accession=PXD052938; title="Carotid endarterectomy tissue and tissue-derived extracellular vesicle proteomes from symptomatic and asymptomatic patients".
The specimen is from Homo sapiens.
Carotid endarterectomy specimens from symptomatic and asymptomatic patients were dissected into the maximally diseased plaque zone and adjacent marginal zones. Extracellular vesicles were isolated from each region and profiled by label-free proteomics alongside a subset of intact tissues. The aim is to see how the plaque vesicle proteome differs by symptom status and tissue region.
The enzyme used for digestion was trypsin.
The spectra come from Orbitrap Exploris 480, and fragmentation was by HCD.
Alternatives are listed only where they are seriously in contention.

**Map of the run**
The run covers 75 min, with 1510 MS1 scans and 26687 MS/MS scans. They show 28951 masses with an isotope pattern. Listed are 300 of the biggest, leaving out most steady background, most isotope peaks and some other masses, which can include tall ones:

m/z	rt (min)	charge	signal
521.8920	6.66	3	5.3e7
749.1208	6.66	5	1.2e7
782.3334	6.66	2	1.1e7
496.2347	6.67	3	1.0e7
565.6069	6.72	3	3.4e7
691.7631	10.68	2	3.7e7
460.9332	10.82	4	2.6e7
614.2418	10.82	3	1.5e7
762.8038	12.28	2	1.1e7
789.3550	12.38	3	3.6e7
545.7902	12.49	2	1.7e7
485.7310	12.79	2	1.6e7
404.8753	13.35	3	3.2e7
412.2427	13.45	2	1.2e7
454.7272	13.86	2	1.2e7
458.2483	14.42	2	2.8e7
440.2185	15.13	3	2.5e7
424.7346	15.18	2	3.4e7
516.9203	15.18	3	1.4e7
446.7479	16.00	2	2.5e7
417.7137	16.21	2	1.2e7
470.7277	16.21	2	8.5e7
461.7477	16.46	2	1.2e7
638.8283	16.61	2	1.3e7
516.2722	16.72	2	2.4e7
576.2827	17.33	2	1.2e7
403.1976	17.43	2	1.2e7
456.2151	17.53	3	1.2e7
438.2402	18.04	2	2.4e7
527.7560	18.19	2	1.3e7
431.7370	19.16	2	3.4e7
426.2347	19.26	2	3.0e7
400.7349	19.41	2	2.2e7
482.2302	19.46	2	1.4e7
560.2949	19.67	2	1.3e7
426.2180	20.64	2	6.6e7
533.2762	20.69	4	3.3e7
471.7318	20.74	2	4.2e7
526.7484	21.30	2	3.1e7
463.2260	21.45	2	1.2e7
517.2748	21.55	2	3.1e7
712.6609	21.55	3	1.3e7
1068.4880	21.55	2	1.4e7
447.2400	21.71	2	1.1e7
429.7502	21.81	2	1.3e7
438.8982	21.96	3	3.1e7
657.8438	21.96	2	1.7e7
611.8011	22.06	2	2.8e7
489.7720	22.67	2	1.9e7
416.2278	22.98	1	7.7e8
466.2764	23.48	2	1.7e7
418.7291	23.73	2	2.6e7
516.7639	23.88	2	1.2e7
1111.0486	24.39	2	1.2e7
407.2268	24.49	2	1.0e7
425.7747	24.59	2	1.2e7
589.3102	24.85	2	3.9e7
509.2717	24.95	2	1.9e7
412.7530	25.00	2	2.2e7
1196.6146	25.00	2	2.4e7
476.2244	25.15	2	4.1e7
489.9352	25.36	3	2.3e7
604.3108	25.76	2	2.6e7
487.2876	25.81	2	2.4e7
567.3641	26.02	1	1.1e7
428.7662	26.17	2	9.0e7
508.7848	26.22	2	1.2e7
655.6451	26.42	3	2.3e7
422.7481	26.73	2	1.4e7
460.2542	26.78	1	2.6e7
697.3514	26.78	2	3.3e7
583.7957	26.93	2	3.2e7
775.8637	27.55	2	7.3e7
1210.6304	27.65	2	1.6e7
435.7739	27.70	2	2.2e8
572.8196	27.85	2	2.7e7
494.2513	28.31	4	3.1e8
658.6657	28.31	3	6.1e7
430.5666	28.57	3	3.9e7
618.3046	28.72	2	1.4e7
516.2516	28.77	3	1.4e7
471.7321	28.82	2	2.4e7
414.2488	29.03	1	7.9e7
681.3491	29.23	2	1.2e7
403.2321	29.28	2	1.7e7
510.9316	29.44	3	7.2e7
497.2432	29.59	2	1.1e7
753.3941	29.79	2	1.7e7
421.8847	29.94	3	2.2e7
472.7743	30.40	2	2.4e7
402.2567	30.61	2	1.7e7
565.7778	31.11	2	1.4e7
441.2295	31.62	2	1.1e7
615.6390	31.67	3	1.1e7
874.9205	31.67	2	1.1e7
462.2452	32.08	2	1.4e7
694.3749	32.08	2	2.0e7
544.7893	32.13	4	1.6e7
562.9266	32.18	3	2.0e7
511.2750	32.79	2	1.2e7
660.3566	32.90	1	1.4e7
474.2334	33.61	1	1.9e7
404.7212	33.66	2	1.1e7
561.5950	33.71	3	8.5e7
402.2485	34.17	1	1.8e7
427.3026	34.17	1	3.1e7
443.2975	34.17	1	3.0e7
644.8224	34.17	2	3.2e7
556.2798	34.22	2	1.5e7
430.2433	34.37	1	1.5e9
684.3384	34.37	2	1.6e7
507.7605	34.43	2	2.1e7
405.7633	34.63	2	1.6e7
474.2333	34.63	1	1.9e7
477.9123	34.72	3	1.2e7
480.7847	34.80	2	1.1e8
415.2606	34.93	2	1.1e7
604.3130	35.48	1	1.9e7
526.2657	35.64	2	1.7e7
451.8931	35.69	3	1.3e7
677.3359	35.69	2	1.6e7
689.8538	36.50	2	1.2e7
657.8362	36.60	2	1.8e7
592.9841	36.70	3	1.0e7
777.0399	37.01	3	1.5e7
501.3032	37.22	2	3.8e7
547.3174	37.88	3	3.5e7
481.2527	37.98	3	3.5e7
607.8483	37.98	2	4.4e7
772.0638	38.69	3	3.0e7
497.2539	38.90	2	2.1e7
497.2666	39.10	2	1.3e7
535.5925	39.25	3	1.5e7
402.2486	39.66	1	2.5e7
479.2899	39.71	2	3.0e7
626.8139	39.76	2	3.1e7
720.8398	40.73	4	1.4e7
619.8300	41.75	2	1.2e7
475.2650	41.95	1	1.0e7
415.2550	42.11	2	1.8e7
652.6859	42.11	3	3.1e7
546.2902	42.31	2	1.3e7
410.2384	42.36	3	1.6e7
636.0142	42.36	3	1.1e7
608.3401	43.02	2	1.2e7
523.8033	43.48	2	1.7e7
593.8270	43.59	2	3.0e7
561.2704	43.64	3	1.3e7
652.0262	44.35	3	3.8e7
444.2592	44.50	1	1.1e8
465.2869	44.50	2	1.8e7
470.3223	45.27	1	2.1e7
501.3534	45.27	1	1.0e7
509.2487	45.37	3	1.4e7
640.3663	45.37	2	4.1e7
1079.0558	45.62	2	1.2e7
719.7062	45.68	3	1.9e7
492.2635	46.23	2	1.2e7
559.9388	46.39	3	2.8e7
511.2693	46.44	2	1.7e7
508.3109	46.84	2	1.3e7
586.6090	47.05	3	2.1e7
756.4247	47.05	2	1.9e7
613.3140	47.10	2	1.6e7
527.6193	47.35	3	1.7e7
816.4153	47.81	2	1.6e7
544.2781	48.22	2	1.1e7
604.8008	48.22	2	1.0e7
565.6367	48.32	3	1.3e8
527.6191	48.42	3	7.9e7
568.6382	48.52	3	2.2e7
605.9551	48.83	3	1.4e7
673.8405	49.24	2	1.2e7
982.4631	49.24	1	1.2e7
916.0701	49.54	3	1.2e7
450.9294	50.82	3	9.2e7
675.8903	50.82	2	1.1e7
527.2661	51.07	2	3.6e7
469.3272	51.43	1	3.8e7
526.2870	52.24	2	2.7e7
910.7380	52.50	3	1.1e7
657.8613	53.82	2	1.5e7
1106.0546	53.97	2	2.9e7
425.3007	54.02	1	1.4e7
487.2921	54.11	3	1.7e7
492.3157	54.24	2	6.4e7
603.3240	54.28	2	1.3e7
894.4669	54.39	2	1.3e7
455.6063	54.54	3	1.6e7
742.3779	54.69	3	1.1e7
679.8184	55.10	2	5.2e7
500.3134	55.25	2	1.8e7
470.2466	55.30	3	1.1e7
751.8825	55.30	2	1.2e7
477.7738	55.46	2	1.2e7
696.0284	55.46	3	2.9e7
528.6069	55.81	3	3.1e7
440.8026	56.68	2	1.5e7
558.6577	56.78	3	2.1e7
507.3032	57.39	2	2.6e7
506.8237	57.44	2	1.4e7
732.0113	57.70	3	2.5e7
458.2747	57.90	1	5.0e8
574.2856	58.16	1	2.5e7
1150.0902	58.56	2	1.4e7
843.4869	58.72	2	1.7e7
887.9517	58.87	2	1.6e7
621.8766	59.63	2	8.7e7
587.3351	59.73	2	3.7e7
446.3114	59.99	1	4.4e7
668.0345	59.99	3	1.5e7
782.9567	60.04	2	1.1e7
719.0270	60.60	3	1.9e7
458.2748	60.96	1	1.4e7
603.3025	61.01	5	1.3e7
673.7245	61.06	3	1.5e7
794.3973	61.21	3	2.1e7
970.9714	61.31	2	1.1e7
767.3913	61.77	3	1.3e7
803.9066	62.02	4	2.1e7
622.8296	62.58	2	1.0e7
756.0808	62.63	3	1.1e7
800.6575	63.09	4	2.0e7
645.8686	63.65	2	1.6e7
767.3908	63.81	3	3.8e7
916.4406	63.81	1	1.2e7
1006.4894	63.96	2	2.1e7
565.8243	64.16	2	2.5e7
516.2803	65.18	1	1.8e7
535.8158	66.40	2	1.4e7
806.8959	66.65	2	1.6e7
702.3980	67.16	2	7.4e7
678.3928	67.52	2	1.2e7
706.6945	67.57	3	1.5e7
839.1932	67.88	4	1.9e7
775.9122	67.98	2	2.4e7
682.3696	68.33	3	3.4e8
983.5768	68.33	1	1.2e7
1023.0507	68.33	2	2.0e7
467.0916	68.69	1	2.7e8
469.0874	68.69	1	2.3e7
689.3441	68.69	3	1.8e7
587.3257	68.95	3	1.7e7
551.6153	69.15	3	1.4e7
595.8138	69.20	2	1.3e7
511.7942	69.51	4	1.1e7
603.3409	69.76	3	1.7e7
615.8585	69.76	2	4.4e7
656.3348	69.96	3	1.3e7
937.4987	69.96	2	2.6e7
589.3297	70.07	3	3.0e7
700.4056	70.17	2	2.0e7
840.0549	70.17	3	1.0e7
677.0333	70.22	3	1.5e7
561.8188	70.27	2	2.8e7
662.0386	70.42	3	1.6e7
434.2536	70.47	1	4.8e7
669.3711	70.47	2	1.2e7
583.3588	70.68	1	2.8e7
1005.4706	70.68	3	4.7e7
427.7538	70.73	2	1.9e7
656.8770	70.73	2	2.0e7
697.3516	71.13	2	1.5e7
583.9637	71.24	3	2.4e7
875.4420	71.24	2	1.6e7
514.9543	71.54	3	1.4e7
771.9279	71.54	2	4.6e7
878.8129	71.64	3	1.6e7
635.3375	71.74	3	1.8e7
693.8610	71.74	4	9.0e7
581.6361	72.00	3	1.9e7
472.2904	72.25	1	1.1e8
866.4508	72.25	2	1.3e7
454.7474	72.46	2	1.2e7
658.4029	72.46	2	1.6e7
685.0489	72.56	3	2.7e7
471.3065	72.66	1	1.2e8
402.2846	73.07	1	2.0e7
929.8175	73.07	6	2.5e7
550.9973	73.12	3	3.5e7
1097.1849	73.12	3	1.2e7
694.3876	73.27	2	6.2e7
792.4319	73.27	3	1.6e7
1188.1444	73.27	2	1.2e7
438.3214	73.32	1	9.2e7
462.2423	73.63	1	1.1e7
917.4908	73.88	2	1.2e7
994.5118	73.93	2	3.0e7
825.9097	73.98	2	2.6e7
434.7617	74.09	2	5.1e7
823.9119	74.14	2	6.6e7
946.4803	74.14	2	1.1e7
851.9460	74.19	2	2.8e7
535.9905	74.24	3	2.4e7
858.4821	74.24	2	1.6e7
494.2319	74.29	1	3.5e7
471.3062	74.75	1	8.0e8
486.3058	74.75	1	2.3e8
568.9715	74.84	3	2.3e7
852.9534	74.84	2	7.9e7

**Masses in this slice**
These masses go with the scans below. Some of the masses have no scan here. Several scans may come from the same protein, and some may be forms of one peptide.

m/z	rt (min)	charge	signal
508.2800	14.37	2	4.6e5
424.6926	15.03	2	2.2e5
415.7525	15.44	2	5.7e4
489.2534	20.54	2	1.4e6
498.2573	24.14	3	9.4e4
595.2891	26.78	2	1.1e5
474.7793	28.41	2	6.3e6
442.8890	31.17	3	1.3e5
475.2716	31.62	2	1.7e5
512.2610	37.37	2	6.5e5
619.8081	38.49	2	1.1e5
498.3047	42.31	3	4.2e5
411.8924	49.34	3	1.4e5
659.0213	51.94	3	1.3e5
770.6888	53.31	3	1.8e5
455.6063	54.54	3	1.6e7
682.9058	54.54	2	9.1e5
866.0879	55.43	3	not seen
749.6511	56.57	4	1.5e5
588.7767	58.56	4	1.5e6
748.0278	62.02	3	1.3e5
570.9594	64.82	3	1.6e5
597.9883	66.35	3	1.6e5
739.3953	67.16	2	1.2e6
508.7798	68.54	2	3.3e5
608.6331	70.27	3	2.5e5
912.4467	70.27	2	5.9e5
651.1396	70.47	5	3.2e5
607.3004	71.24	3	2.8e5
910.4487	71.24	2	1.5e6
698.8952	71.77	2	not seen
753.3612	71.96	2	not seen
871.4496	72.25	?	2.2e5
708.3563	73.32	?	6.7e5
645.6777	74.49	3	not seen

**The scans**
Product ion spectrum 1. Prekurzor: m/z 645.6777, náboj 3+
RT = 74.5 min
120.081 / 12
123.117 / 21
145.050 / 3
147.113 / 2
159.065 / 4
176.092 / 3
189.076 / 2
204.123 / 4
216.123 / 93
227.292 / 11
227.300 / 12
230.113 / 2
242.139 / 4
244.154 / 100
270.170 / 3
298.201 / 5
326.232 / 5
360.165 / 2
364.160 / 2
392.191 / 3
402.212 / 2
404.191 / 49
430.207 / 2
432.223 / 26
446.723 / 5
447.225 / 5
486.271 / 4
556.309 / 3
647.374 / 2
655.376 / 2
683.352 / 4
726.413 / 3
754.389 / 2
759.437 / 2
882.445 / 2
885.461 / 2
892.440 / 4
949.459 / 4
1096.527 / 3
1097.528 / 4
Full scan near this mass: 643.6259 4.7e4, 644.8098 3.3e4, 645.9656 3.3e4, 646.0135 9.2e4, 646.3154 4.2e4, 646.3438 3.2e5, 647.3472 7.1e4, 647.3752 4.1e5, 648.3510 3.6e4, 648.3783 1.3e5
Call: TQLVNVAIFGPPWM(ox)AFK - 0.90
Matched peaks:
120.081  imm(F)
147.113  y1
230.113  b2
446.723  y7++
556.309  b5
655.376  b6
726.413  b7
885.461  y8-CH4SO
892.440  y7
949.459  y8
1096.527  y9
1097.528  y9 isotope

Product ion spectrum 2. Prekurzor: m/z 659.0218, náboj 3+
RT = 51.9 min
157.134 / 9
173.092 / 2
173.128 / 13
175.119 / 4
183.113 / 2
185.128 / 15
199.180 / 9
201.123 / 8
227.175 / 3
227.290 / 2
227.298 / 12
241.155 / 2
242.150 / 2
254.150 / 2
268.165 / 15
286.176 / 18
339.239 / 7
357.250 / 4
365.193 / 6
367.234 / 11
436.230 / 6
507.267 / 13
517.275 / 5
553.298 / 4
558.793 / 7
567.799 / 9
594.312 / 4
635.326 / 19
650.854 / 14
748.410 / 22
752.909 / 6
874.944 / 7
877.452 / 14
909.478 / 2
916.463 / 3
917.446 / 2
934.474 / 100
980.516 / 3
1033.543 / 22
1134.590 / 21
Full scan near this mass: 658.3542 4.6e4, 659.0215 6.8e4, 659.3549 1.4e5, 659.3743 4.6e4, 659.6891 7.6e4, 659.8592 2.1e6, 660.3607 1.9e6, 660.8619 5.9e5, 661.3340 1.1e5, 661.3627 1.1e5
Call: IIN(deam)EPTAAAIAYGLDRTGK - 0.60; alternatively none of these - 0.40
Matched peaks:
199.180  a2
227.175  b2
752.909  y15++
874.944  y17++
877.452  b17-H2O++
909.478  y8
980.516  y9

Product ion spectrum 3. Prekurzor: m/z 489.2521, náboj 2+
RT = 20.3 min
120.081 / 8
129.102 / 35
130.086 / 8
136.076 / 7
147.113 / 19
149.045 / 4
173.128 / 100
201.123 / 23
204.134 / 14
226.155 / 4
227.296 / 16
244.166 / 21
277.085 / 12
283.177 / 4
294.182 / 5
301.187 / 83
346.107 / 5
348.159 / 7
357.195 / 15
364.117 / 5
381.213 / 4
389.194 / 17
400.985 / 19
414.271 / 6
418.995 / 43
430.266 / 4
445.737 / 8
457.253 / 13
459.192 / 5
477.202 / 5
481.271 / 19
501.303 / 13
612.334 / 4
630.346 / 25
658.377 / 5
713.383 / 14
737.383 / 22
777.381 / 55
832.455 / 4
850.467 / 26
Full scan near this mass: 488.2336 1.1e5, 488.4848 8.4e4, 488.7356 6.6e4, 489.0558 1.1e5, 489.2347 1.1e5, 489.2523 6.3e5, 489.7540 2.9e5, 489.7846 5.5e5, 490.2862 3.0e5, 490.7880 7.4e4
Call: SLM(ox)ESLPGK - 0.99
Matched peaks:
129.102  y1-H2O
130.086  y1-NH3
147.113  y1
173.128  a2
201.123  b2
204.134  y2
277.085  int. M(ox)E
283.177  y3-H2O
301.187  y3
346.107  int. M(ox)ES-H2O
348.159  b3
357.195  y7-CH4SO++
364.117  int. M(ox)ES
389.194  y7++
414.271  y4
445.737  y8++
457.253  precursor-CH4SO++
459.192  b4-H2O
477.202  b4
501.303  y5
612.334  y6-H2O
630.346  y6
713.383  y7-CH4SO
777.381  y7
Another precursor seems to contribute: KLNELSFK (2+, m/z 489.78): y2 294.182, y3 381.213, y6 737.383, b7 832.455, y7 850.467

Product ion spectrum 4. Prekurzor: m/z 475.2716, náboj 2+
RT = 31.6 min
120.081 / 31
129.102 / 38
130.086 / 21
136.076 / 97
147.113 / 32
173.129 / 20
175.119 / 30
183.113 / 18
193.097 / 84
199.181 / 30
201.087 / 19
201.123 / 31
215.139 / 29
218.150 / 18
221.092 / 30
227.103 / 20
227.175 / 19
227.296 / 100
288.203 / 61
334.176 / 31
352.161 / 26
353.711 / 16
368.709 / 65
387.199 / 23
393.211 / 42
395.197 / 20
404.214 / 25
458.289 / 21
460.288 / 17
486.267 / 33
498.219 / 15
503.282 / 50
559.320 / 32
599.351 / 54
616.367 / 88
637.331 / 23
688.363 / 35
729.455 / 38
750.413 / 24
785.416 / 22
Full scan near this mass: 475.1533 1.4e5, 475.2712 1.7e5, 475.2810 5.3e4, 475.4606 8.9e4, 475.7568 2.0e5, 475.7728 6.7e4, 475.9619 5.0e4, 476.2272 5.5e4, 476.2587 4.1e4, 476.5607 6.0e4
Call: GYILVGQ(deam)AK - 0.98
Matched peaks:
129.102  y1-H2O
130.086  y1-NH3
136.076  imm(Y)
147.113  y1
193.097  a2
199.181  int. IL-CO
201.087  int. Q(deam)A
201.123  y2-NH3
218.150  y2
221.092  b2
227.175  int. IL
334.176  b3
404.214  y4
503.282  y5
616.367  y6
729.455  y7
785.416  b8-H2O

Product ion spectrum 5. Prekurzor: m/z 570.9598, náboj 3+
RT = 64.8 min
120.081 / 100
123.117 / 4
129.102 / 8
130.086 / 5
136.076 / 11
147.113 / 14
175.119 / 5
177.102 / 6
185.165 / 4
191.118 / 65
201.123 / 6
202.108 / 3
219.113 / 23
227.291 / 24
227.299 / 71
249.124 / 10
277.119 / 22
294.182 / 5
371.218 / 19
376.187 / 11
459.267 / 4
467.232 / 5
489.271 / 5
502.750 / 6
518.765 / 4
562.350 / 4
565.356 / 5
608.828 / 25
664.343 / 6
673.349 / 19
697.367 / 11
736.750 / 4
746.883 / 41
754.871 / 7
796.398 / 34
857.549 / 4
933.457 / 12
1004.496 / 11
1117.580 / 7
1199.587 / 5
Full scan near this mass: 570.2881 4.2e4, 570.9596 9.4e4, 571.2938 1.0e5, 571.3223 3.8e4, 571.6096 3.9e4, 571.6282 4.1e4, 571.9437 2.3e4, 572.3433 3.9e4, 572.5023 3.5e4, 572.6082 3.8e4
Call: AFFEVLAHPQNYFK - 0.99
Matched peaks:
120.081  imm(F)
129.102  y1-H2O
130.086  y1-NH3
136.076  imm(Y)
147.113  y1
191.118  a2
219.113  b2
249.124  int. FE-CO
277.119  int. FE
294.182  y2
376.187  int. FEV
467.232  y7++
489.271  int. FEVL
502.750  y8++
608.828  y10++
664.343  y11-H2O++
673.349  y11++
746.883  y12++
796.398  y6
933.457  y7
1004.496  y8
1117.580  y9

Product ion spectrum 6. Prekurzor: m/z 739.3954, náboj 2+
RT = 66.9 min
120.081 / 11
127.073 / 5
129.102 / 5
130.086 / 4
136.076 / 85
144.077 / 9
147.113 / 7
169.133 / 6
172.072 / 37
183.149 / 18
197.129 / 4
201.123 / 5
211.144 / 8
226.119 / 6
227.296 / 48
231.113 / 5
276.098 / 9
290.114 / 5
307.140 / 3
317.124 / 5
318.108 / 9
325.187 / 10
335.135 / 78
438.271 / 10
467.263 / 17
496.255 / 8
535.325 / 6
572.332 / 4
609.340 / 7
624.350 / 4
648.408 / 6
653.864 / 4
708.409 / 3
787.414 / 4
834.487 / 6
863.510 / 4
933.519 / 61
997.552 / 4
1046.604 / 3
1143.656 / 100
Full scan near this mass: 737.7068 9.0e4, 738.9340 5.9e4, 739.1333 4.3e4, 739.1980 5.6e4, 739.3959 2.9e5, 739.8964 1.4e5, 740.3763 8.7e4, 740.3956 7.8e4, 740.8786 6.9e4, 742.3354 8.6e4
Call: NGYPIPQVIWYK - 0.99
Matched peaks:
129.102  y1-H2O
130.086  y1-NH3
136.076  imm(Y)
144.077  a2
147.113  y1
172.072  b2
183.149  int. PI-CO
211.144  int. PI
226.119  int. PQ
307.140  a3
317.124  b3-H2O
318.108  b3-NH3
325.187  int. PQV
335.135  b3
438.271  int. IPQV
467.263  y7++
496.255  y3
535.325  int. PIPQV
572.332  y9++
609.340  y4
624.350  int. PQVIW
648.408  int. PIPQVI
653.864  y10++
708.409  y5
787.414  int. PQVIWY
933.519  y7
1046.604  y8
1143.656  y9

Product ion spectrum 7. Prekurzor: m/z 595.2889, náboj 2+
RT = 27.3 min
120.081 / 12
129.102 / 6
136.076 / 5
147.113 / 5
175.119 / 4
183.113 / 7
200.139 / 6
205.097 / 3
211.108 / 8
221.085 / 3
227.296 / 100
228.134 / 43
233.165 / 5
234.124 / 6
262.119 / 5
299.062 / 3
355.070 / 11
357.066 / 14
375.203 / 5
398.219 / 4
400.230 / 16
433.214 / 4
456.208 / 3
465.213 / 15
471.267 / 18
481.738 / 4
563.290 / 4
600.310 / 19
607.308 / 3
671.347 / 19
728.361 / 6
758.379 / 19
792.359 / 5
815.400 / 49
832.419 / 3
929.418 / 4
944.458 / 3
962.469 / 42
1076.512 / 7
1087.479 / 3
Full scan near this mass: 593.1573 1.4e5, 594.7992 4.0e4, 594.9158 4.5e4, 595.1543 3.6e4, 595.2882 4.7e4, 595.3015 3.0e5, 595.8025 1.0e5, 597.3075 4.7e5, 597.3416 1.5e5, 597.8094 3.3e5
Call: FLHSFTM(ox)YK - 0.90
Matched peaks:
120.081  imm(F)
129.102  y1-H2O
136.076  imm(Y)
147.113  y1
233.165  a2
234.124  b4-H2O++
398.219  b3
433.214  y7-CH4SO++
456.208  y7-H2O++
465.213  y7++
563.290  precursor-CH4SO++
728.361  y6-CH4SO
792.359  y6
929.418  y7

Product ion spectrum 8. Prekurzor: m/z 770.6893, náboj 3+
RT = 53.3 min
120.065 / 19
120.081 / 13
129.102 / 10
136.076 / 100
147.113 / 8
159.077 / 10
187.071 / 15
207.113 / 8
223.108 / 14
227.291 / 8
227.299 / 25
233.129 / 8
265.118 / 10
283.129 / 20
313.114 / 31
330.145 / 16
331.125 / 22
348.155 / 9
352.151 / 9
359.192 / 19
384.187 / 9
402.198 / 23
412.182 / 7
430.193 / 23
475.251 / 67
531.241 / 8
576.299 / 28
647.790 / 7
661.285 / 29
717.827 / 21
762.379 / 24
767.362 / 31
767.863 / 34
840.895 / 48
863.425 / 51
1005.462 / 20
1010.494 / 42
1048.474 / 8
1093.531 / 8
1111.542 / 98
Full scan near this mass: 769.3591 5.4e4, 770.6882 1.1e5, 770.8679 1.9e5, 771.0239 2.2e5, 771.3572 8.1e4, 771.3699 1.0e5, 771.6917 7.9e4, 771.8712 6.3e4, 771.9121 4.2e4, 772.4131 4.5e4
Call: AYISM(ox)HSYSQHIVFPYSYT - 0.85; alternatively none of these - 0.15
Matched peaks:
120.065  y1
120.081  imm(F)
136.076  imm(Y)
207.113  a2
265.118  y2-H2O
283.129  y2
330.145  int. PYS-H2O
348.155  int. PYS
352.151  y3-H2O
661.285  b11++
717.827  b12++
767.362  b13++
767.863  b13++ isotope
840.895  b14++
1005.462  b17-H2O++

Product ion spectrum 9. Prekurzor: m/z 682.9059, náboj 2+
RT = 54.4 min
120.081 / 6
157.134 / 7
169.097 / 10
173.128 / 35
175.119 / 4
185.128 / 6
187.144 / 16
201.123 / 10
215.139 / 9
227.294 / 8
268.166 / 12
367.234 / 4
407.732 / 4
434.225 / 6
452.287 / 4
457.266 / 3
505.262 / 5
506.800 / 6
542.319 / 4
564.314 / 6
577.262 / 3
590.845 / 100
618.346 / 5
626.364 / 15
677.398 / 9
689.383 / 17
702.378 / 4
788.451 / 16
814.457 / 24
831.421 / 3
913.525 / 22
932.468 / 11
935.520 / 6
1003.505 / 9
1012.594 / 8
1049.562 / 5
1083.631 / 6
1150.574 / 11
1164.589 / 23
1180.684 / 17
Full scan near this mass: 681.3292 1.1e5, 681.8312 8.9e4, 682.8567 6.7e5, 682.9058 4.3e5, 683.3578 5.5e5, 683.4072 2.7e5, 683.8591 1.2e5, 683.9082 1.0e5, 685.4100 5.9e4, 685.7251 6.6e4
Call: IAPAVVHIELFR - 0.99
Matched peaks:
120.081  imm(F)
157.134  a2
169.097  int. AP
175.119  y1
185.128  b2
268.166  int. PAV
367.234  int. PAVV
407.732  y6++
452.287  b5
457.266  y7++
506.800  y8++
542.319  y9++
564.314  y4
590.845  y10++
626.364  y11++
677.398  y5
814.457  y6
913.525  y7
1012.594  y8
1083.631  y9
1180.684  y10
Another precursor seems to contribute: TVDNFVALATGEK (2+, m/z 682.86): b2 201.123, y4 434.225, y5 505.262, b5 577.262, y6 618.346, y7 689.383, y8 788.451, y9 935.520, y10 1049.562, y11 1164.589

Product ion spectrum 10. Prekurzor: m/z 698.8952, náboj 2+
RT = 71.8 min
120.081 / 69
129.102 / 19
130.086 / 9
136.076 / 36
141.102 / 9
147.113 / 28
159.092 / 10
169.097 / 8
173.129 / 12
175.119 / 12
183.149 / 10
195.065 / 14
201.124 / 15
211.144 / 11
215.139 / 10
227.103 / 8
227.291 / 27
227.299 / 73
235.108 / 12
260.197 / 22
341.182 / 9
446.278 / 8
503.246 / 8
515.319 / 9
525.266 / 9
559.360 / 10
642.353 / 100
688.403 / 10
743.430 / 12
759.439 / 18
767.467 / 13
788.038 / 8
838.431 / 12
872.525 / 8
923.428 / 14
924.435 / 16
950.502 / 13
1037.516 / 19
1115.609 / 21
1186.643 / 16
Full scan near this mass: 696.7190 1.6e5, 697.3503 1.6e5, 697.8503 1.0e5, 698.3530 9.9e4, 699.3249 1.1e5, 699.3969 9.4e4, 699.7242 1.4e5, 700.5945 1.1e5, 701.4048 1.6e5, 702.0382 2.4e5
Call: IPAN(deam)QLAELWLK - 0.70; alternatively IPANQ(deam)LAELWLK - 0.30
Too few site-determining ions to place the modification firmly.
Matched peaks (best match):
129.102  y1-H2O
130.086  y1-NH3
141.102  int. PA-CO
147.113  y1
159.092  imm(W)
169.097  int. PA
183.149  a2
211.144  b2
260.197  y2
446.278  y3
525.266  b5
559.360  y4
642.353  y11++
688.403  y5
759.439  y6
838.431  b8
872.525  y7
1115.609  y9
1186.643  y10

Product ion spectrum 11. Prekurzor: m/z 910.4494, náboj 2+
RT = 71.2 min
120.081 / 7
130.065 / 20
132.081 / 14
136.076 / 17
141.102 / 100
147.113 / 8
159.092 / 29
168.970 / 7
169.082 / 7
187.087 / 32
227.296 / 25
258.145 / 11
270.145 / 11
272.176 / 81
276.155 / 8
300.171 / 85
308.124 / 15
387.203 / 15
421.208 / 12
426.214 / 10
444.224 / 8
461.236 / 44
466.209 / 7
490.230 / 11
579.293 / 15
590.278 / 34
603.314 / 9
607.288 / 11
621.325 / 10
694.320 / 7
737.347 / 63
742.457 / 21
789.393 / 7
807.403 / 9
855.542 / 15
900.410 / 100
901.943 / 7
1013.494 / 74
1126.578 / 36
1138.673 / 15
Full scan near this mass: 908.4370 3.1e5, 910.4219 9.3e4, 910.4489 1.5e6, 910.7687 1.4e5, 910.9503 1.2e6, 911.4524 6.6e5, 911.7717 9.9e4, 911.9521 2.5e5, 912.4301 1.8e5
Call: LWSGYSLLYFEGQEK - 0.99
Matched peaks:
120.081  imm(F)
136.076  imm(Y)
147.113  y1
159.092  imm(W)
258.145  y2-H2O
272.176  a2
276.155  y2
300.171  b2
308.124  int. SGY
387.203  b3
421.208  int. GYSL
426.214  b4-H2O
444.224  b4
461.236  y4
579.293  a5
590.278  y5
607.288  b5
694.320  b6
737.347  y6
789.393  b7-H2O
807.403  b7
900.410  y7
901.943  precursor-NH3++
1013.494  y8
1126.578  y9

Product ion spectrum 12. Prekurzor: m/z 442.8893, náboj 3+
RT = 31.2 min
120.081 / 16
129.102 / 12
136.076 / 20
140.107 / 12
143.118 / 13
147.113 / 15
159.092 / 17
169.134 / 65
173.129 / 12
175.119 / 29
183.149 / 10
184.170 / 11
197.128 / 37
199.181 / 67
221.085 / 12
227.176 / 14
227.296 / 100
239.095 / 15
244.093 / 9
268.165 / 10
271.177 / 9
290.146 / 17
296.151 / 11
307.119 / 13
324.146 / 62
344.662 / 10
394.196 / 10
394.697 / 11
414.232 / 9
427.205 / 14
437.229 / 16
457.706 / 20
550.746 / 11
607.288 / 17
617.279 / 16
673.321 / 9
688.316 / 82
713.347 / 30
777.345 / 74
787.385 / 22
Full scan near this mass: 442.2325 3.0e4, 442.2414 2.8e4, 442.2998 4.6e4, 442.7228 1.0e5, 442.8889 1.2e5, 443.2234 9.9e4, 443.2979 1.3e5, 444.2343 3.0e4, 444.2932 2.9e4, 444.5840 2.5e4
Call: LLWHPVM(ox)N(deam)GDK - 0.85; alternatively LLWHP(ox)VMN(deam)GDK - 0.05
Too few site-determining ions to place the modification firmly.
Matched peaks (best match):
129.102  y1-H2O
147.113  y1
159.092  imm(W)
199.181  a2
227.176  b2
437.229  int. LWH
457.706  y8++
550.746  y9++
607.288  y10++
713.347  y7-CH4SO
777.345  y7

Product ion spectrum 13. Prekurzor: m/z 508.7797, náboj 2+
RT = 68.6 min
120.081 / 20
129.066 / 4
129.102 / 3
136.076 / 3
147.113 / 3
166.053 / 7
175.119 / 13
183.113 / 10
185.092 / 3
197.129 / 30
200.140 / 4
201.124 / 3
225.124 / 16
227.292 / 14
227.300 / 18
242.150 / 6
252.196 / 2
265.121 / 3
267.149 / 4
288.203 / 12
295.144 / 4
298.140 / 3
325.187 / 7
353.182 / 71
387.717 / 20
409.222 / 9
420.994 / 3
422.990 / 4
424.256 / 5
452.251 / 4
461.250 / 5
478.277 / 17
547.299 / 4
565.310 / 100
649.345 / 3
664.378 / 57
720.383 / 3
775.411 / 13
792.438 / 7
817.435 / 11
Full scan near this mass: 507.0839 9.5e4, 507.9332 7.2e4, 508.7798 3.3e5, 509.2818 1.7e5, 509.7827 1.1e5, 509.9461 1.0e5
Call: (pyro)-QLQNKQFK - 0.75; alternatively none of these - 0.25
Matched peaks:
120.081  imm(F)
129.102  y1-H2O
147.113  y1
197.129  a2
225.124  b2
242.150  int. LQ
325.187  a3
353.182  b3
664.378  y5
775.411  y6-NH3
792.438  y6

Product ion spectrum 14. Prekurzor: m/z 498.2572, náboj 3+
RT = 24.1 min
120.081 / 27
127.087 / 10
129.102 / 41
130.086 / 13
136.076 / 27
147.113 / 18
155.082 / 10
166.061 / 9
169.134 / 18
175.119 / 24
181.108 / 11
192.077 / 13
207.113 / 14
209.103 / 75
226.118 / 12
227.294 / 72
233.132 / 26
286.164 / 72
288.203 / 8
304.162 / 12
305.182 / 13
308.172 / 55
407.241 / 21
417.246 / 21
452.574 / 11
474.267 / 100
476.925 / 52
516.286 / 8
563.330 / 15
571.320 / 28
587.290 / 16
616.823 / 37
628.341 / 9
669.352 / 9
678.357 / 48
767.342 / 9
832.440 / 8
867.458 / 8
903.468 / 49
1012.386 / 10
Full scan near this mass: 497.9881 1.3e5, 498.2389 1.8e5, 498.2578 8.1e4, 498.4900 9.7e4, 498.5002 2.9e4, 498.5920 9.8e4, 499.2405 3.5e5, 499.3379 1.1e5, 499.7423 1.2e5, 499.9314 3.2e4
Call: M(ox)LSNKPQDFQIR - 0.99
Matched peaks:
120.081  imm(F)
175.119  y1
233.132  a2
288.203  y2
476.925  precursor-CH4SO+++
516.286  y8++
563.330  y4
616.823  y10++
678.357  y5
903.468  y7

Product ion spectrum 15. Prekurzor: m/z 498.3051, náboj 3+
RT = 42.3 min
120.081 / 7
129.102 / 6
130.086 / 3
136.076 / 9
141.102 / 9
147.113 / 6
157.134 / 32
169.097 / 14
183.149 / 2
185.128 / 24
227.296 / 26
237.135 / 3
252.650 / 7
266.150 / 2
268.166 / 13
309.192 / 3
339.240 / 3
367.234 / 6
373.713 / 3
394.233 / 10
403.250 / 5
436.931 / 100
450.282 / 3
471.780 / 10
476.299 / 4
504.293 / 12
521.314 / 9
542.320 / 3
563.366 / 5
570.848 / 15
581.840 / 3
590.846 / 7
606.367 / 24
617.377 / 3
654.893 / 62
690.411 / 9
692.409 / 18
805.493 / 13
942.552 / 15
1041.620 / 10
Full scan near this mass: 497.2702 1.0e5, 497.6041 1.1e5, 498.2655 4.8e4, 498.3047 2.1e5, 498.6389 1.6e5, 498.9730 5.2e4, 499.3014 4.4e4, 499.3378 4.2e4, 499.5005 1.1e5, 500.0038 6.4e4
Relative to scan 9, the neutral mass is about 128.10 Da heavier. Shared peaks include scan 9's b2. Shifted by that mass, divided by the ion's charge: scan 9's y4 to 692.409 (y5 here), y5 to 805.493 (y6 here), y6 to 942.552 (y7 here), y6++ to 471.780 (y7++ here), y7 to 1041.620 (y8 here).
Call: IAPAVVHIELFRK - 0.99
Matched peaks:
120.081  imm(F)
129.102  y1-H2O
130.086  y1-NH3
141.102  int. AP-CO
147.113  y1
157.134  a2
169.097  int. AP
185.128  b2
237.135  int. VH
268.166  int. PAV
367.234  int. PAVV
403.250  y6++
436.931  y11+++
450.282  y3
471.780  y7++
504.293  int. PAVVH
521.314  y8++
563.366  y4
570.848  y9++
606.367  y10++
617.377  int. PAVVHI
654.893  y11++
690.411  y12++
692.409  y5
805.493  y6
942.552  y7
1041.620  y8

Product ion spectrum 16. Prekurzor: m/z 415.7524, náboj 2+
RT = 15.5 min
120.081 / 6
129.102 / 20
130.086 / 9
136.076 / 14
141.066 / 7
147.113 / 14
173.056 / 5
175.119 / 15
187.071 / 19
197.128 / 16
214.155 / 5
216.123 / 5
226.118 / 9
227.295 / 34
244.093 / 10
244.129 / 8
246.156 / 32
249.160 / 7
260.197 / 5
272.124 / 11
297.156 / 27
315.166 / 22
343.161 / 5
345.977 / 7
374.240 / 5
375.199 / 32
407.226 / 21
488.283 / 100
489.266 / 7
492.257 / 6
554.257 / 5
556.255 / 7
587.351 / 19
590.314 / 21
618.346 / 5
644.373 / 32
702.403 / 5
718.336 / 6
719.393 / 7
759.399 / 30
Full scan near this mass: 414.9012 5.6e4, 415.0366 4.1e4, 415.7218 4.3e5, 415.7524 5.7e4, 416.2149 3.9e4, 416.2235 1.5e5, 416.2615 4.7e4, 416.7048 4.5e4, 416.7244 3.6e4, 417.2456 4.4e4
Call: KLN(deam)DLVK - 0.50; alternatively LVVGDSLK - 0.10; alternatively none of these - 0.40
Another sequence also explains some of the peaks.
Matched peaks (best match):
129.102  y1-H2O
130.086  y1-NH3
147.113  y1
702.403  y6

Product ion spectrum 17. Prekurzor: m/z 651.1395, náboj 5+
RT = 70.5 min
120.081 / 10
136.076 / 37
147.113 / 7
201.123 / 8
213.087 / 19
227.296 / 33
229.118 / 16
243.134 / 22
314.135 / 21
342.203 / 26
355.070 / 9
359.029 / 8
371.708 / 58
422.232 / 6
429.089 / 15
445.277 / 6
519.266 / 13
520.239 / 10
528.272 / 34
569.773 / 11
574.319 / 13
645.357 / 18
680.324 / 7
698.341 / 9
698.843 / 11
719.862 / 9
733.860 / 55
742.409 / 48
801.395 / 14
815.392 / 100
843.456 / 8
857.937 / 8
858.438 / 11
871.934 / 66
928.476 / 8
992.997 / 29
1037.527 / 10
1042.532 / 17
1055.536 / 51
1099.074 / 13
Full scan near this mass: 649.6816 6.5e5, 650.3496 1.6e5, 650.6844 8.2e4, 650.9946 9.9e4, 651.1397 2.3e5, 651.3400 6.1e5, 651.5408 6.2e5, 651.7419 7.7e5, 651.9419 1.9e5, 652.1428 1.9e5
Call: DRHRDFPDVISGAYIIEVIPDTPAEAGGLK - 0.99
Matched peaks:
120.081  imm(F)
136.076  imm(Y)
147.113  y1
201.123  int. IS
213.087  int. PD
229.118  int. EV
243.134  int. IE
314.135  int. PDT
342.203  int. IEV
371.708  y8++
422.232  y9++
445.277  y5
519.266  y11-H2O++
520.239  b8++
528.272  y11++
569.773  b9++
574.319  y6
645.357  y7
680.324  b5
698.341  b12++
698.843  b12++ isotope
733.860  b13++
742.409  y8
815.392  b14++
843.456  y9
871.934  b15++
928.476  b16++
992.997  b17++
1037.527  y11-H2O
1042.532  b18++
1055.536  y11
1099.074  b19++

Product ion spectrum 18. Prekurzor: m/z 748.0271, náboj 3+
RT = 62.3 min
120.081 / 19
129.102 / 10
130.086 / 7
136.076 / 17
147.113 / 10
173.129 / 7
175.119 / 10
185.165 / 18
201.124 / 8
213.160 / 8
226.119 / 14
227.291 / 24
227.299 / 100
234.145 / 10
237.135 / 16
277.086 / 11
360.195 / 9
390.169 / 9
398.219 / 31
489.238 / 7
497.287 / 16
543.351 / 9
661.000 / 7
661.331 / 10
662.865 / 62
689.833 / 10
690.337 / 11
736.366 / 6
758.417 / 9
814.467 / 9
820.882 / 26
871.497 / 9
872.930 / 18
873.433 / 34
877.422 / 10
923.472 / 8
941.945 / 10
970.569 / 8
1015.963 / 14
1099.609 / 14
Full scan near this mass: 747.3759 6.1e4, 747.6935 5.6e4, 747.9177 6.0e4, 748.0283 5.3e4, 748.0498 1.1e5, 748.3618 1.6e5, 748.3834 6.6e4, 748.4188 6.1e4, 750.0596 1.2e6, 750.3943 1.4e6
Call: VIM(ox)ELFDN(deam)DQVGKDEFLGR - 0.60; alternatively VIM(ox)ELFDNDQ(deam)VGKDEFLGR - 0.25; alternatively none of these - 0.15
Too few site-determining ions to place the modification firmly.
Matched peaks (best match):
120.081  imm(F)
175.119  y1
185.165  a2
213.160  b2
360.195  b3
390.169  int. IM(ox)E
489.238  b4
689.833  y12++
690.337  y12++ isotope
736.366  y6
820.882  y14++
877.422  y15++
941.945  y16++

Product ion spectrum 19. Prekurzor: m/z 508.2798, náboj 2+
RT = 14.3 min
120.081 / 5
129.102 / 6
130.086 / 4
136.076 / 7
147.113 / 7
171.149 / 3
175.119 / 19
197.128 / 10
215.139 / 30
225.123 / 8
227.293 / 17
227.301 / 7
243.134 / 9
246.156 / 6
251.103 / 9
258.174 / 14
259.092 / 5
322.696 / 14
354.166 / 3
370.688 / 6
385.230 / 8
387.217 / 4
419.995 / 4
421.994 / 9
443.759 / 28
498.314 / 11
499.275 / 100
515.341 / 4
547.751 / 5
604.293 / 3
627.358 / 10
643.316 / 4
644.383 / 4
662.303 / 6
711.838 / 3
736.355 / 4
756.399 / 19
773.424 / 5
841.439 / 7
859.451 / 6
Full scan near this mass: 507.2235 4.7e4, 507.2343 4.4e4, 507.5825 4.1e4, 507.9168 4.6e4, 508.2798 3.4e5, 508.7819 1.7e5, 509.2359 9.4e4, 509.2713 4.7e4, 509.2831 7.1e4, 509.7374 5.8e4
Call: ELEELRAR - 0.99
Matched peaks:
175.119  y1
215.139  a2
225.123  b2-H2O
243.134  b2
246.156  y2
258.174  y4++
259.092  int. EE
322.696  y5++
354.166  b3-H2O
385.230  y3-NH3
387.217  y6++
443.759  y7++
498.314  y4-NH3
499.275  precursor-H2O++
515.341  y4
627.358  y5-NH3
644.383  y5
756.399  y6-NH3
773.424  y6
841.439  b7

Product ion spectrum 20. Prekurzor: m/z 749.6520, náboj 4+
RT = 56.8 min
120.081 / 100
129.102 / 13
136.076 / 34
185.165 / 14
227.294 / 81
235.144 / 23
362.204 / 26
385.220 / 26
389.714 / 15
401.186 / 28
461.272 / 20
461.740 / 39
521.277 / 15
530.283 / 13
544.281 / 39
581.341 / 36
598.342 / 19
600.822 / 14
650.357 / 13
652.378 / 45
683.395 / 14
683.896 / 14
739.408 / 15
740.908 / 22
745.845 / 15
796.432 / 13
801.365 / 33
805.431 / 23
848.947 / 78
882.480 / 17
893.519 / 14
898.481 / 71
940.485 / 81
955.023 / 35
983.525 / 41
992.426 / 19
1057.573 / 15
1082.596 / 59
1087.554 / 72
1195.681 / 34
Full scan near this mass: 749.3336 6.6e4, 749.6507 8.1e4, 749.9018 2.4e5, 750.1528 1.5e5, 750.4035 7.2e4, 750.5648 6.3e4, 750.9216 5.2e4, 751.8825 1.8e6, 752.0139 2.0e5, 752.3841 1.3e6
Call: REVPVASGSGFIVSEDGLIVTNAHVVTNK - 0.99
Matched peaks:
120.081  imm(F)
129.102  y1-H2O
362.204  y3
385.220  b3
389.714  b8-H2O++
461.272  y4
461.740  b10-H2O++
544.281  b11++
581.341  b5
598.342  y11++
600.822  b12++
650.357  b13++
652.378  b6
683.395  y13++
683.896  y13++ isotope
739.408  b7
740.908  y14++
796.432  b8
805.431  y15++
848.947  y16++
882.480  y8
898.481  y17++
940.485  b10
955.023  y18++
983.525  y9
1082.596  y10
1087.554  b11
1195.681  y11

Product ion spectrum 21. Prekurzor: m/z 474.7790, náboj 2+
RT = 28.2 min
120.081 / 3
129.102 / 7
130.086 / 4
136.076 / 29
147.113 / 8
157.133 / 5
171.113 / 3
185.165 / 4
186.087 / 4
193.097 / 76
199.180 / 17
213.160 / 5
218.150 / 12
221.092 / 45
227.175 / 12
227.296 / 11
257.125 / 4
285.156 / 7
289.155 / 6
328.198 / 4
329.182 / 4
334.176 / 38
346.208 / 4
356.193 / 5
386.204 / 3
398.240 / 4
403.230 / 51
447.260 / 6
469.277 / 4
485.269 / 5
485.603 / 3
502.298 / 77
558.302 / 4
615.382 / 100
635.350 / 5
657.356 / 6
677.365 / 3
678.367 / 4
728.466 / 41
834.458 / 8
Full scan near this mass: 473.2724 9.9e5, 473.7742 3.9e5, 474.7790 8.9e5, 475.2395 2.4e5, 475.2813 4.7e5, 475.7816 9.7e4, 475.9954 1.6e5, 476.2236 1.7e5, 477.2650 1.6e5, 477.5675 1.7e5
Relative to scan 4, the neutral mass is about 0.99 Da lighter. Recurring here: scan 4's b2, b3, y1 and y2. Moved by the same mass: scan 4's y4 to 403.230, y5 to 502.298, y6 to 615.382, y7 to 728.466.
Call: GYILVGQAK - 0.99
Matched peaks:
129.102  y1-H2O
130.086  y1-NH3
136.076  imm(Y)
147.113  y1
185.165  int. LV-CO
186.087  int. GQ
193.097  a2
199.180  int. IL-CO
213.160  int. LV
218.150  y2
221.092  b2
227.175  int. IL
257.125  int. GQA
285.156  int. VGQ
328.198  y3-H2O
329.182  y3-NH3
334.176  b3
346.208  y3
356.193  int. VGQA
386.204  y4-NH3
398.240  int. LVGQ
403.230  y4
447.260  b4
485.269  y5-NH3
502.298  y5
615.382  y6
728.466  y7

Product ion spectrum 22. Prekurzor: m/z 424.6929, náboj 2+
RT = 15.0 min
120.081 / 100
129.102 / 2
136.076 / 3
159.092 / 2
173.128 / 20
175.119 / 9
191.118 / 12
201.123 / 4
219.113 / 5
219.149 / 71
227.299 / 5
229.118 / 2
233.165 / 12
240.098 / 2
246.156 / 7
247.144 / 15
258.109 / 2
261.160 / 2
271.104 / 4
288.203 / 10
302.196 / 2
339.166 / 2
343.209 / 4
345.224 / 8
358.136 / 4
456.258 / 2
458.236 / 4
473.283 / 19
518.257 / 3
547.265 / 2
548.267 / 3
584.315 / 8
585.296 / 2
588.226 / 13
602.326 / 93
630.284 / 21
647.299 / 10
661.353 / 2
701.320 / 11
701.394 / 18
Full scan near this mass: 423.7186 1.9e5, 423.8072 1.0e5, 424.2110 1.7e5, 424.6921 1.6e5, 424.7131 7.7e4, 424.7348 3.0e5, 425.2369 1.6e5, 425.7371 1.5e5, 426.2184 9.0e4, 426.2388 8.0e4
Call: FLTESHD - 0.45; alternatively none of these - 0.55
Matched peaks:
120.081  imm(F)
233.165  a2
261.160  b2
271.104  y2
358.136  y3
588.226  y5

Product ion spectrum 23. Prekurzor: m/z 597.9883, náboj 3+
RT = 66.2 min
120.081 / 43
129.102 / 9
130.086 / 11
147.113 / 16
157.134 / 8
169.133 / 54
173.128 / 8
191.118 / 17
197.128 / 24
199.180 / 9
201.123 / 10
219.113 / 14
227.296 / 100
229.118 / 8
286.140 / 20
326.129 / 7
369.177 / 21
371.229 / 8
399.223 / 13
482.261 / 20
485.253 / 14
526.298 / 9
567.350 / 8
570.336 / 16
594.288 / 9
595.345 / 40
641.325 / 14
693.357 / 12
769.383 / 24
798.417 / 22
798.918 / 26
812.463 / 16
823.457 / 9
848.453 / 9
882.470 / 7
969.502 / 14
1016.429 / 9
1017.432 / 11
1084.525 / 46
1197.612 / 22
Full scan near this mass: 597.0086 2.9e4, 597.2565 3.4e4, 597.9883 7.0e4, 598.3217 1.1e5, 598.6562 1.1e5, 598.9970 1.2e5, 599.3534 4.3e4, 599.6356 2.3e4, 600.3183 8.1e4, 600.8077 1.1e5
Call: PVGDLLIDSLQDHLEK - 0.50; alternatively PVGDLLIDSLQDHIEK - 0.50
The I/L forms fit the peaks equally well.
Matched peaks (best match):
129.102  y1-H2O
130.086  y1-NH3
147.113  y1
169.133  a2
173.128  int. SL-CO
197.128  b2
201.123  int. SL
229.118  int. DL
286.140  int. GDL
369.177  b4
371.229  y3-H2O
399.223  int. GDLL
482.261  b5
485.253  y8++
526.298  y4
567.350  a6
595.345  b6
641.325  y5
693.357  b13-H2O++
769.383  y6
798.417  y14++
798.918  y14++ isotope
823.457  b8
882.470  y7
969.502  y8
1084.525  y9
1197.612  y10

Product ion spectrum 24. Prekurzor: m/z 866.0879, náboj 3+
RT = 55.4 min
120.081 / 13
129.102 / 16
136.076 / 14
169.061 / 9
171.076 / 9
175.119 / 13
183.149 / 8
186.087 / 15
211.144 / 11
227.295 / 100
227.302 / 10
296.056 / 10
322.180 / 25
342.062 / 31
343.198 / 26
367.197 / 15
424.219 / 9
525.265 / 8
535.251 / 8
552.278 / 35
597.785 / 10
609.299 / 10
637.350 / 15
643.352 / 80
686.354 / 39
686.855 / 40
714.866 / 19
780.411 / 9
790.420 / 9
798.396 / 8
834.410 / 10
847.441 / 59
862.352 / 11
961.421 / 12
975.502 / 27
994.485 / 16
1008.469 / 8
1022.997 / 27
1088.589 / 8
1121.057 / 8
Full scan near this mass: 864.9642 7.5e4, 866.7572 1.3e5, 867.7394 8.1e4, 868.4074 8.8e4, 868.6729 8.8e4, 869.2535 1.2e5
Call: GQP(ox)GPVGPQGYNGP(ox)P(ox)GLQGFP(ox)GLQGR - 0.70; alternatively none of these - 0.30
Matched peaks:
120.081  imm(F)
136.076  imm(Y)
169.061  b2-NH3
171.076  int. P(ox)G
175.119  y1
186.087  b2
322.180  y6++
367.197  int. P(ox)GPV
424.219  int. P(ox)GPVG
525.265  int. P(ox)P(ox)GLQ
535.251  b6-NH3
552.278  b6
609.299  b7
643.352  y6
686.354  y13++
686.855  y13++ isotope
714.866  y14++
790.420  y7
834.410  b9
847.441  y8
975.502  y9
994.485  y19++
1022.997  y20++
1088.589  y10
1121.057  y22++

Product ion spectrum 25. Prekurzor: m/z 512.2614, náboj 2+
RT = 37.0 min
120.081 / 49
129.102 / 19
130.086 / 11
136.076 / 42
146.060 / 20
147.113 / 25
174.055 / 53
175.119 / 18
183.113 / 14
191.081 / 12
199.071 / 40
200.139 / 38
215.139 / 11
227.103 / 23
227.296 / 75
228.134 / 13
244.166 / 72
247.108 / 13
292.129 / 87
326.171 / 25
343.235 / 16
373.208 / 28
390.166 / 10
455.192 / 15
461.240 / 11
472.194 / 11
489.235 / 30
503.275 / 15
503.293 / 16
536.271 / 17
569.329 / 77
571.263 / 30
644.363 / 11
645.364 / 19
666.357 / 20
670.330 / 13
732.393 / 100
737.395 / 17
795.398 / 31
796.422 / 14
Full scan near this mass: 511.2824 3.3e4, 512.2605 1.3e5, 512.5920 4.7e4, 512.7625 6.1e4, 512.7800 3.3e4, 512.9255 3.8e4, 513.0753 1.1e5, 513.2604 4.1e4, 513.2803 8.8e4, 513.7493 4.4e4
Call: TW(kyn)YPEVPK - 0.90
Matched peaks:
129.102  y1-H2O
130.086  y1-NH3
136.076  imm(Y)
147.113  y1
244.166  y2
292.129  b2
326.171  int. PEV
343.235  y3
390.166  int. YPE
455.192  b3
489.235  int. YPEV
569.329  y5
732.393  y6

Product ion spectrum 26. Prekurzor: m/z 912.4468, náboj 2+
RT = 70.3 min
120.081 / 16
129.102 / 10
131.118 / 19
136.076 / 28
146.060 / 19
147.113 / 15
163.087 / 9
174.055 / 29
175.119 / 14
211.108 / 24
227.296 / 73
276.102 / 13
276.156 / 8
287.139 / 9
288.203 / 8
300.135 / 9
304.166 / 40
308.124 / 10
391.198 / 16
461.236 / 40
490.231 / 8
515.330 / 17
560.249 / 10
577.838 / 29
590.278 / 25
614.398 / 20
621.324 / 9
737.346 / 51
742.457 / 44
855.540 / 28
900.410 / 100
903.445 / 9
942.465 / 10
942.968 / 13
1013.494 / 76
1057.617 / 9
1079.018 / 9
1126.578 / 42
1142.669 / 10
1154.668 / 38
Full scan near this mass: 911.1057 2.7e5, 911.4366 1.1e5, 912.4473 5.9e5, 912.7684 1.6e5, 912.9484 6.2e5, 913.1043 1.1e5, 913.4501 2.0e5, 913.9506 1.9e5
Against scan 11, the neutral mass is about 3.99 Da heavier. The peaks in common include scan 11's y1, y2, y4, y5, y6, y7, y8 and y9. Shifted by that mass: scan 11's b2 to 304.166, b3 to 391.198.
Call: LW(kyn)SGYSLLYFEGQEK - 0.85; alternatively none of these - 0.15
Matched peaks:
120.081  imm(F)
129.102  y1-H2O
136.076  imm(Y)
147.113  y1
276.156  y2
304.166  b2
308.124  int. SGY
391.198  b3
461.236  y4
590.278  y5
737.346  y6
900.410  y7
903.445  precursor-H2O++
1013.494  y8
1126.578  y9

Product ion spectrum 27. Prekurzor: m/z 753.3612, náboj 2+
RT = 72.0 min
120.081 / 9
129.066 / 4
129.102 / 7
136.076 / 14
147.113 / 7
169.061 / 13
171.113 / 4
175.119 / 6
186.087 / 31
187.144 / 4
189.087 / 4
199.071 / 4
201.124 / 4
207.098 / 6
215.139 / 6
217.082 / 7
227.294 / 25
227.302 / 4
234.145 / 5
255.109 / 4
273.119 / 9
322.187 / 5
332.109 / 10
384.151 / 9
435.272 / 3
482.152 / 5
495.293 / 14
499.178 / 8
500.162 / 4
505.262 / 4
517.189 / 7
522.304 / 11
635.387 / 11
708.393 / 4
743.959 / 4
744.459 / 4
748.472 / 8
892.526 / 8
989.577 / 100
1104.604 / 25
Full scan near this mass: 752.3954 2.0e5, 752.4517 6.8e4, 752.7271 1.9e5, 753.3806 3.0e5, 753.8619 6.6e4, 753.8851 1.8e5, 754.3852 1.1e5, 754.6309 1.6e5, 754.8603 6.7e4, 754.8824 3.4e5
Call: PGGGDDWIYDLGIK - 0.70; alternatively none of these - 0.30
Matched peaks:
129.102  y1-H2O
136.076  imm(Y)
147.113  y1
384.151  b5
499.178  b6
708.393  y6

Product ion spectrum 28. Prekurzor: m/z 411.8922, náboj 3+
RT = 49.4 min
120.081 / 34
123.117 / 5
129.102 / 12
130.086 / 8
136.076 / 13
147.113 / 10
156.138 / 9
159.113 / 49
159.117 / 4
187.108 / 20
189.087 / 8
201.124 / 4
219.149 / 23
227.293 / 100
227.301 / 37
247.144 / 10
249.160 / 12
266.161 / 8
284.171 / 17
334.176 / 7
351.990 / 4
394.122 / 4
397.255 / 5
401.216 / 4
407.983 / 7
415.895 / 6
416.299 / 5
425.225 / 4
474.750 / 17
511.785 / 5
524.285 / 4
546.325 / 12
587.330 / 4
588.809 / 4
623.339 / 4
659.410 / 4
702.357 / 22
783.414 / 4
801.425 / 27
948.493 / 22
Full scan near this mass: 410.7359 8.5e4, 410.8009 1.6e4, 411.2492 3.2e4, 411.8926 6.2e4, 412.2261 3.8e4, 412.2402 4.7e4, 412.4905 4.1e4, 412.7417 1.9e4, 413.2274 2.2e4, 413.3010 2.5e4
Call: VSVFVDW(kyn)IHK - 0.90
Matched peaks:
120.081  imm(F)
129.102  y1-H2O
130.086  y1-NH3
147.113  y1
159.113  a2
187.108  b2
219.149  int. VF-CO
247.144  int. VF
266.161  y2-H2O
284.171  y2
334.176  int. SVF
397.255  y3
401.216  y6++
474.750  y7++
524.285  y8++
587.330  y4
702.357  y5
783.414  y6-H2O
801.425  y6
948.493  y7

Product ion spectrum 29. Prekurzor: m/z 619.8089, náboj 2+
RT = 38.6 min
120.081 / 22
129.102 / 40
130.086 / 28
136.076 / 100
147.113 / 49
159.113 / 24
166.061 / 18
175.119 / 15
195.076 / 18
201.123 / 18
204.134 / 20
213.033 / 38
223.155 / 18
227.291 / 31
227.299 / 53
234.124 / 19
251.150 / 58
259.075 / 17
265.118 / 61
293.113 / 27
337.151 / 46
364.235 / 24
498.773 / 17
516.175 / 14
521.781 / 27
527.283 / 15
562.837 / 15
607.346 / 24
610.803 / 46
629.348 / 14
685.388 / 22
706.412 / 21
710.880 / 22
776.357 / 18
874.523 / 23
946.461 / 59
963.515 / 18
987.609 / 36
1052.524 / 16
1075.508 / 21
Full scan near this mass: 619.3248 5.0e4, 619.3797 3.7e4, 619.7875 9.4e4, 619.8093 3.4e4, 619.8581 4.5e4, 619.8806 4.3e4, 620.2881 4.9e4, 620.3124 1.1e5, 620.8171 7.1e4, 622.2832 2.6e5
Call: QM(ox)EQVAQ(deam)FLK - 0.75; alternatively none of these - 0.25
Matched peaks:
120.081  imm(F)
129.102  y1-H2O
130.086  y1-NH3
147.113  y1
259.075  b2-NH3
516.175  b4-NH3
607.346  y5
610.803  precursor-H2O++
706.412  y6
963.515  y8

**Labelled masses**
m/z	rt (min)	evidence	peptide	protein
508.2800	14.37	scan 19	ELEELRAR	APOA4
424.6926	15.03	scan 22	FLTESHD (only a guess)	HTRA1, if the peptide is right
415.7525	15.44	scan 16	KLN(deam)DLVK (uncertain)	EHD2, if the peptide is right
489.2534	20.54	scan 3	SLM(ox)ESLPGK	TNFRSF11B
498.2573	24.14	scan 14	M(ox)LSNKPQDFQIR	MYOF
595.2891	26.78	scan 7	FLHSFTM(ox)YK	TNFRSF11B
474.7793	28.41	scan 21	GYILVGQAK	C4BPA
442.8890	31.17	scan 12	LLWHPVM(ox)N(deam)GDK (site uncertain)	MYOF
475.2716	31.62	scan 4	GYILVGQ(deam)AK	C4BPA
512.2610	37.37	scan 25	TW(kyn)YPEVPK	C4BPA
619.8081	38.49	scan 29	QM(ox)EQVAQ(deam)FLK (uncertain)	TAGLN, if the peptide is right
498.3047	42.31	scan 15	IAPAVVHIELFRK	HTRA1
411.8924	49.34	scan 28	VSVFVDW(kyn)IHK	MST1L (or a close relative)
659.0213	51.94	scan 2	IIN(deam)EPTAAAIAYGLDRTGK (uncertain)	HSPA1A, if the peptide is right
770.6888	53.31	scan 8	AYISM(ox)HSYSQHIVFPYSYT	CPB2
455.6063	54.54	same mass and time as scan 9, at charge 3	IAPAVVHIELFR	HTRA1
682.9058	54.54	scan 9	IAPAVVHIELFR	HTRA1
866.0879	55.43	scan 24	GQP(ox)GPVGPQGYNGP(ox)P(ox)GLQGFP(ox)GLQGR (uncertain)	COL4A2, if the peptide is right
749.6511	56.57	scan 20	REVPVASGSGFIVSEDGLIVTNAHVVTNK	HTRA1
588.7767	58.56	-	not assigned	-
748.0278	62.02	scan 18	VIM(ox)ELFDN(deam)DQVGKDEFLGR (site uncertain)	MYOF
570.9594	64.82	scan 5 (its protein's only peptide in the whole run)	AFFEVLAHPQNYFK	SCUBE3 (rests on one peptide)
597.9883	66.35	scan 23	PVGDLLIDSLQDHLEK (I or L uncertain)	DMD (or a close relative)
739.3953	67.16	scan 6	NGYPIPQVIWYK	MCAM
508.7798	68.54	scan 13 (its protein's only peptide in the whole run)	(pyro)-QLQNKQFK (uncertain)	APAF1, if the peptide is right (rests on one peptide)
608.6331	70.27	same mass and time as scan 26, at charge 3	LW(kyn)SGYSLLYFEGQEK	COL4A2
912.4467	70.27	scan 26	LW(kyn)SGYSLLYFEGQEK	COL4A2
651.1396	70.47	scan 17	DRHRDFPDVISGAYIIEVIPDTPAEAGGLK	HTRA1
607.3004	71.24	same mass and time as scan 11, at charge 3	LWSGYSLLYFEGQEK	COL4A2
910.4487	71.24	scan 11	LWSGYSLLYFEGQEK	COL4A2
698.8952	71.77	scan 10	IPAN(deam)QLAELWLK (site uncertain)	MYOF
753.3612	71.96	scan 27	PGGGDDWIYDLGIK (uncertain)	CPB2, if the peptide is right
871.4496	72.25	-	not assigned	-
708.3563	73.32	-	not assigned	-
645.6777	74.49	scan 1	TQLVNVAIFGPPWM(ox)AFK	MCAM

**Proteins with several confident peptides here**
- Scans 1 and 6: 2 peptides of Cell surface glycoprotein MUC18 (MCAM, P43121). These scans cover residues 165-176 and 420-436 of its 646 residues.
- Scans 3 and 7: 2 peptides of Tumor necrosis factor receptor superfamily member 11B (TNFRSF11B, O00300). These scans cover residues 297-305 and 371-379 of its 401 residues.
- Scans 4, 21 and 25: 2 peptides of C4b-binding protein alpha chain (C4BPA, P04003). These scans cover residues 457-465 and 530-537 of its 597 residues.
- Scans 9, 15, 17 and 20: 4 peptides of Serine protease HTRA1 (HTRA1, Q92743). These scans cover residues 179-191, 197-225 and 400-429 of its 480 residues. Scan 22 may belong here too.
- Scans 10, 12, 14 and 18: 4 peptides of Myoferlin (MYOF, Q9NZM1). These scans cover residues 191-202, 682-693, 1211-1229 and 1248-1258 of its 2061 residues.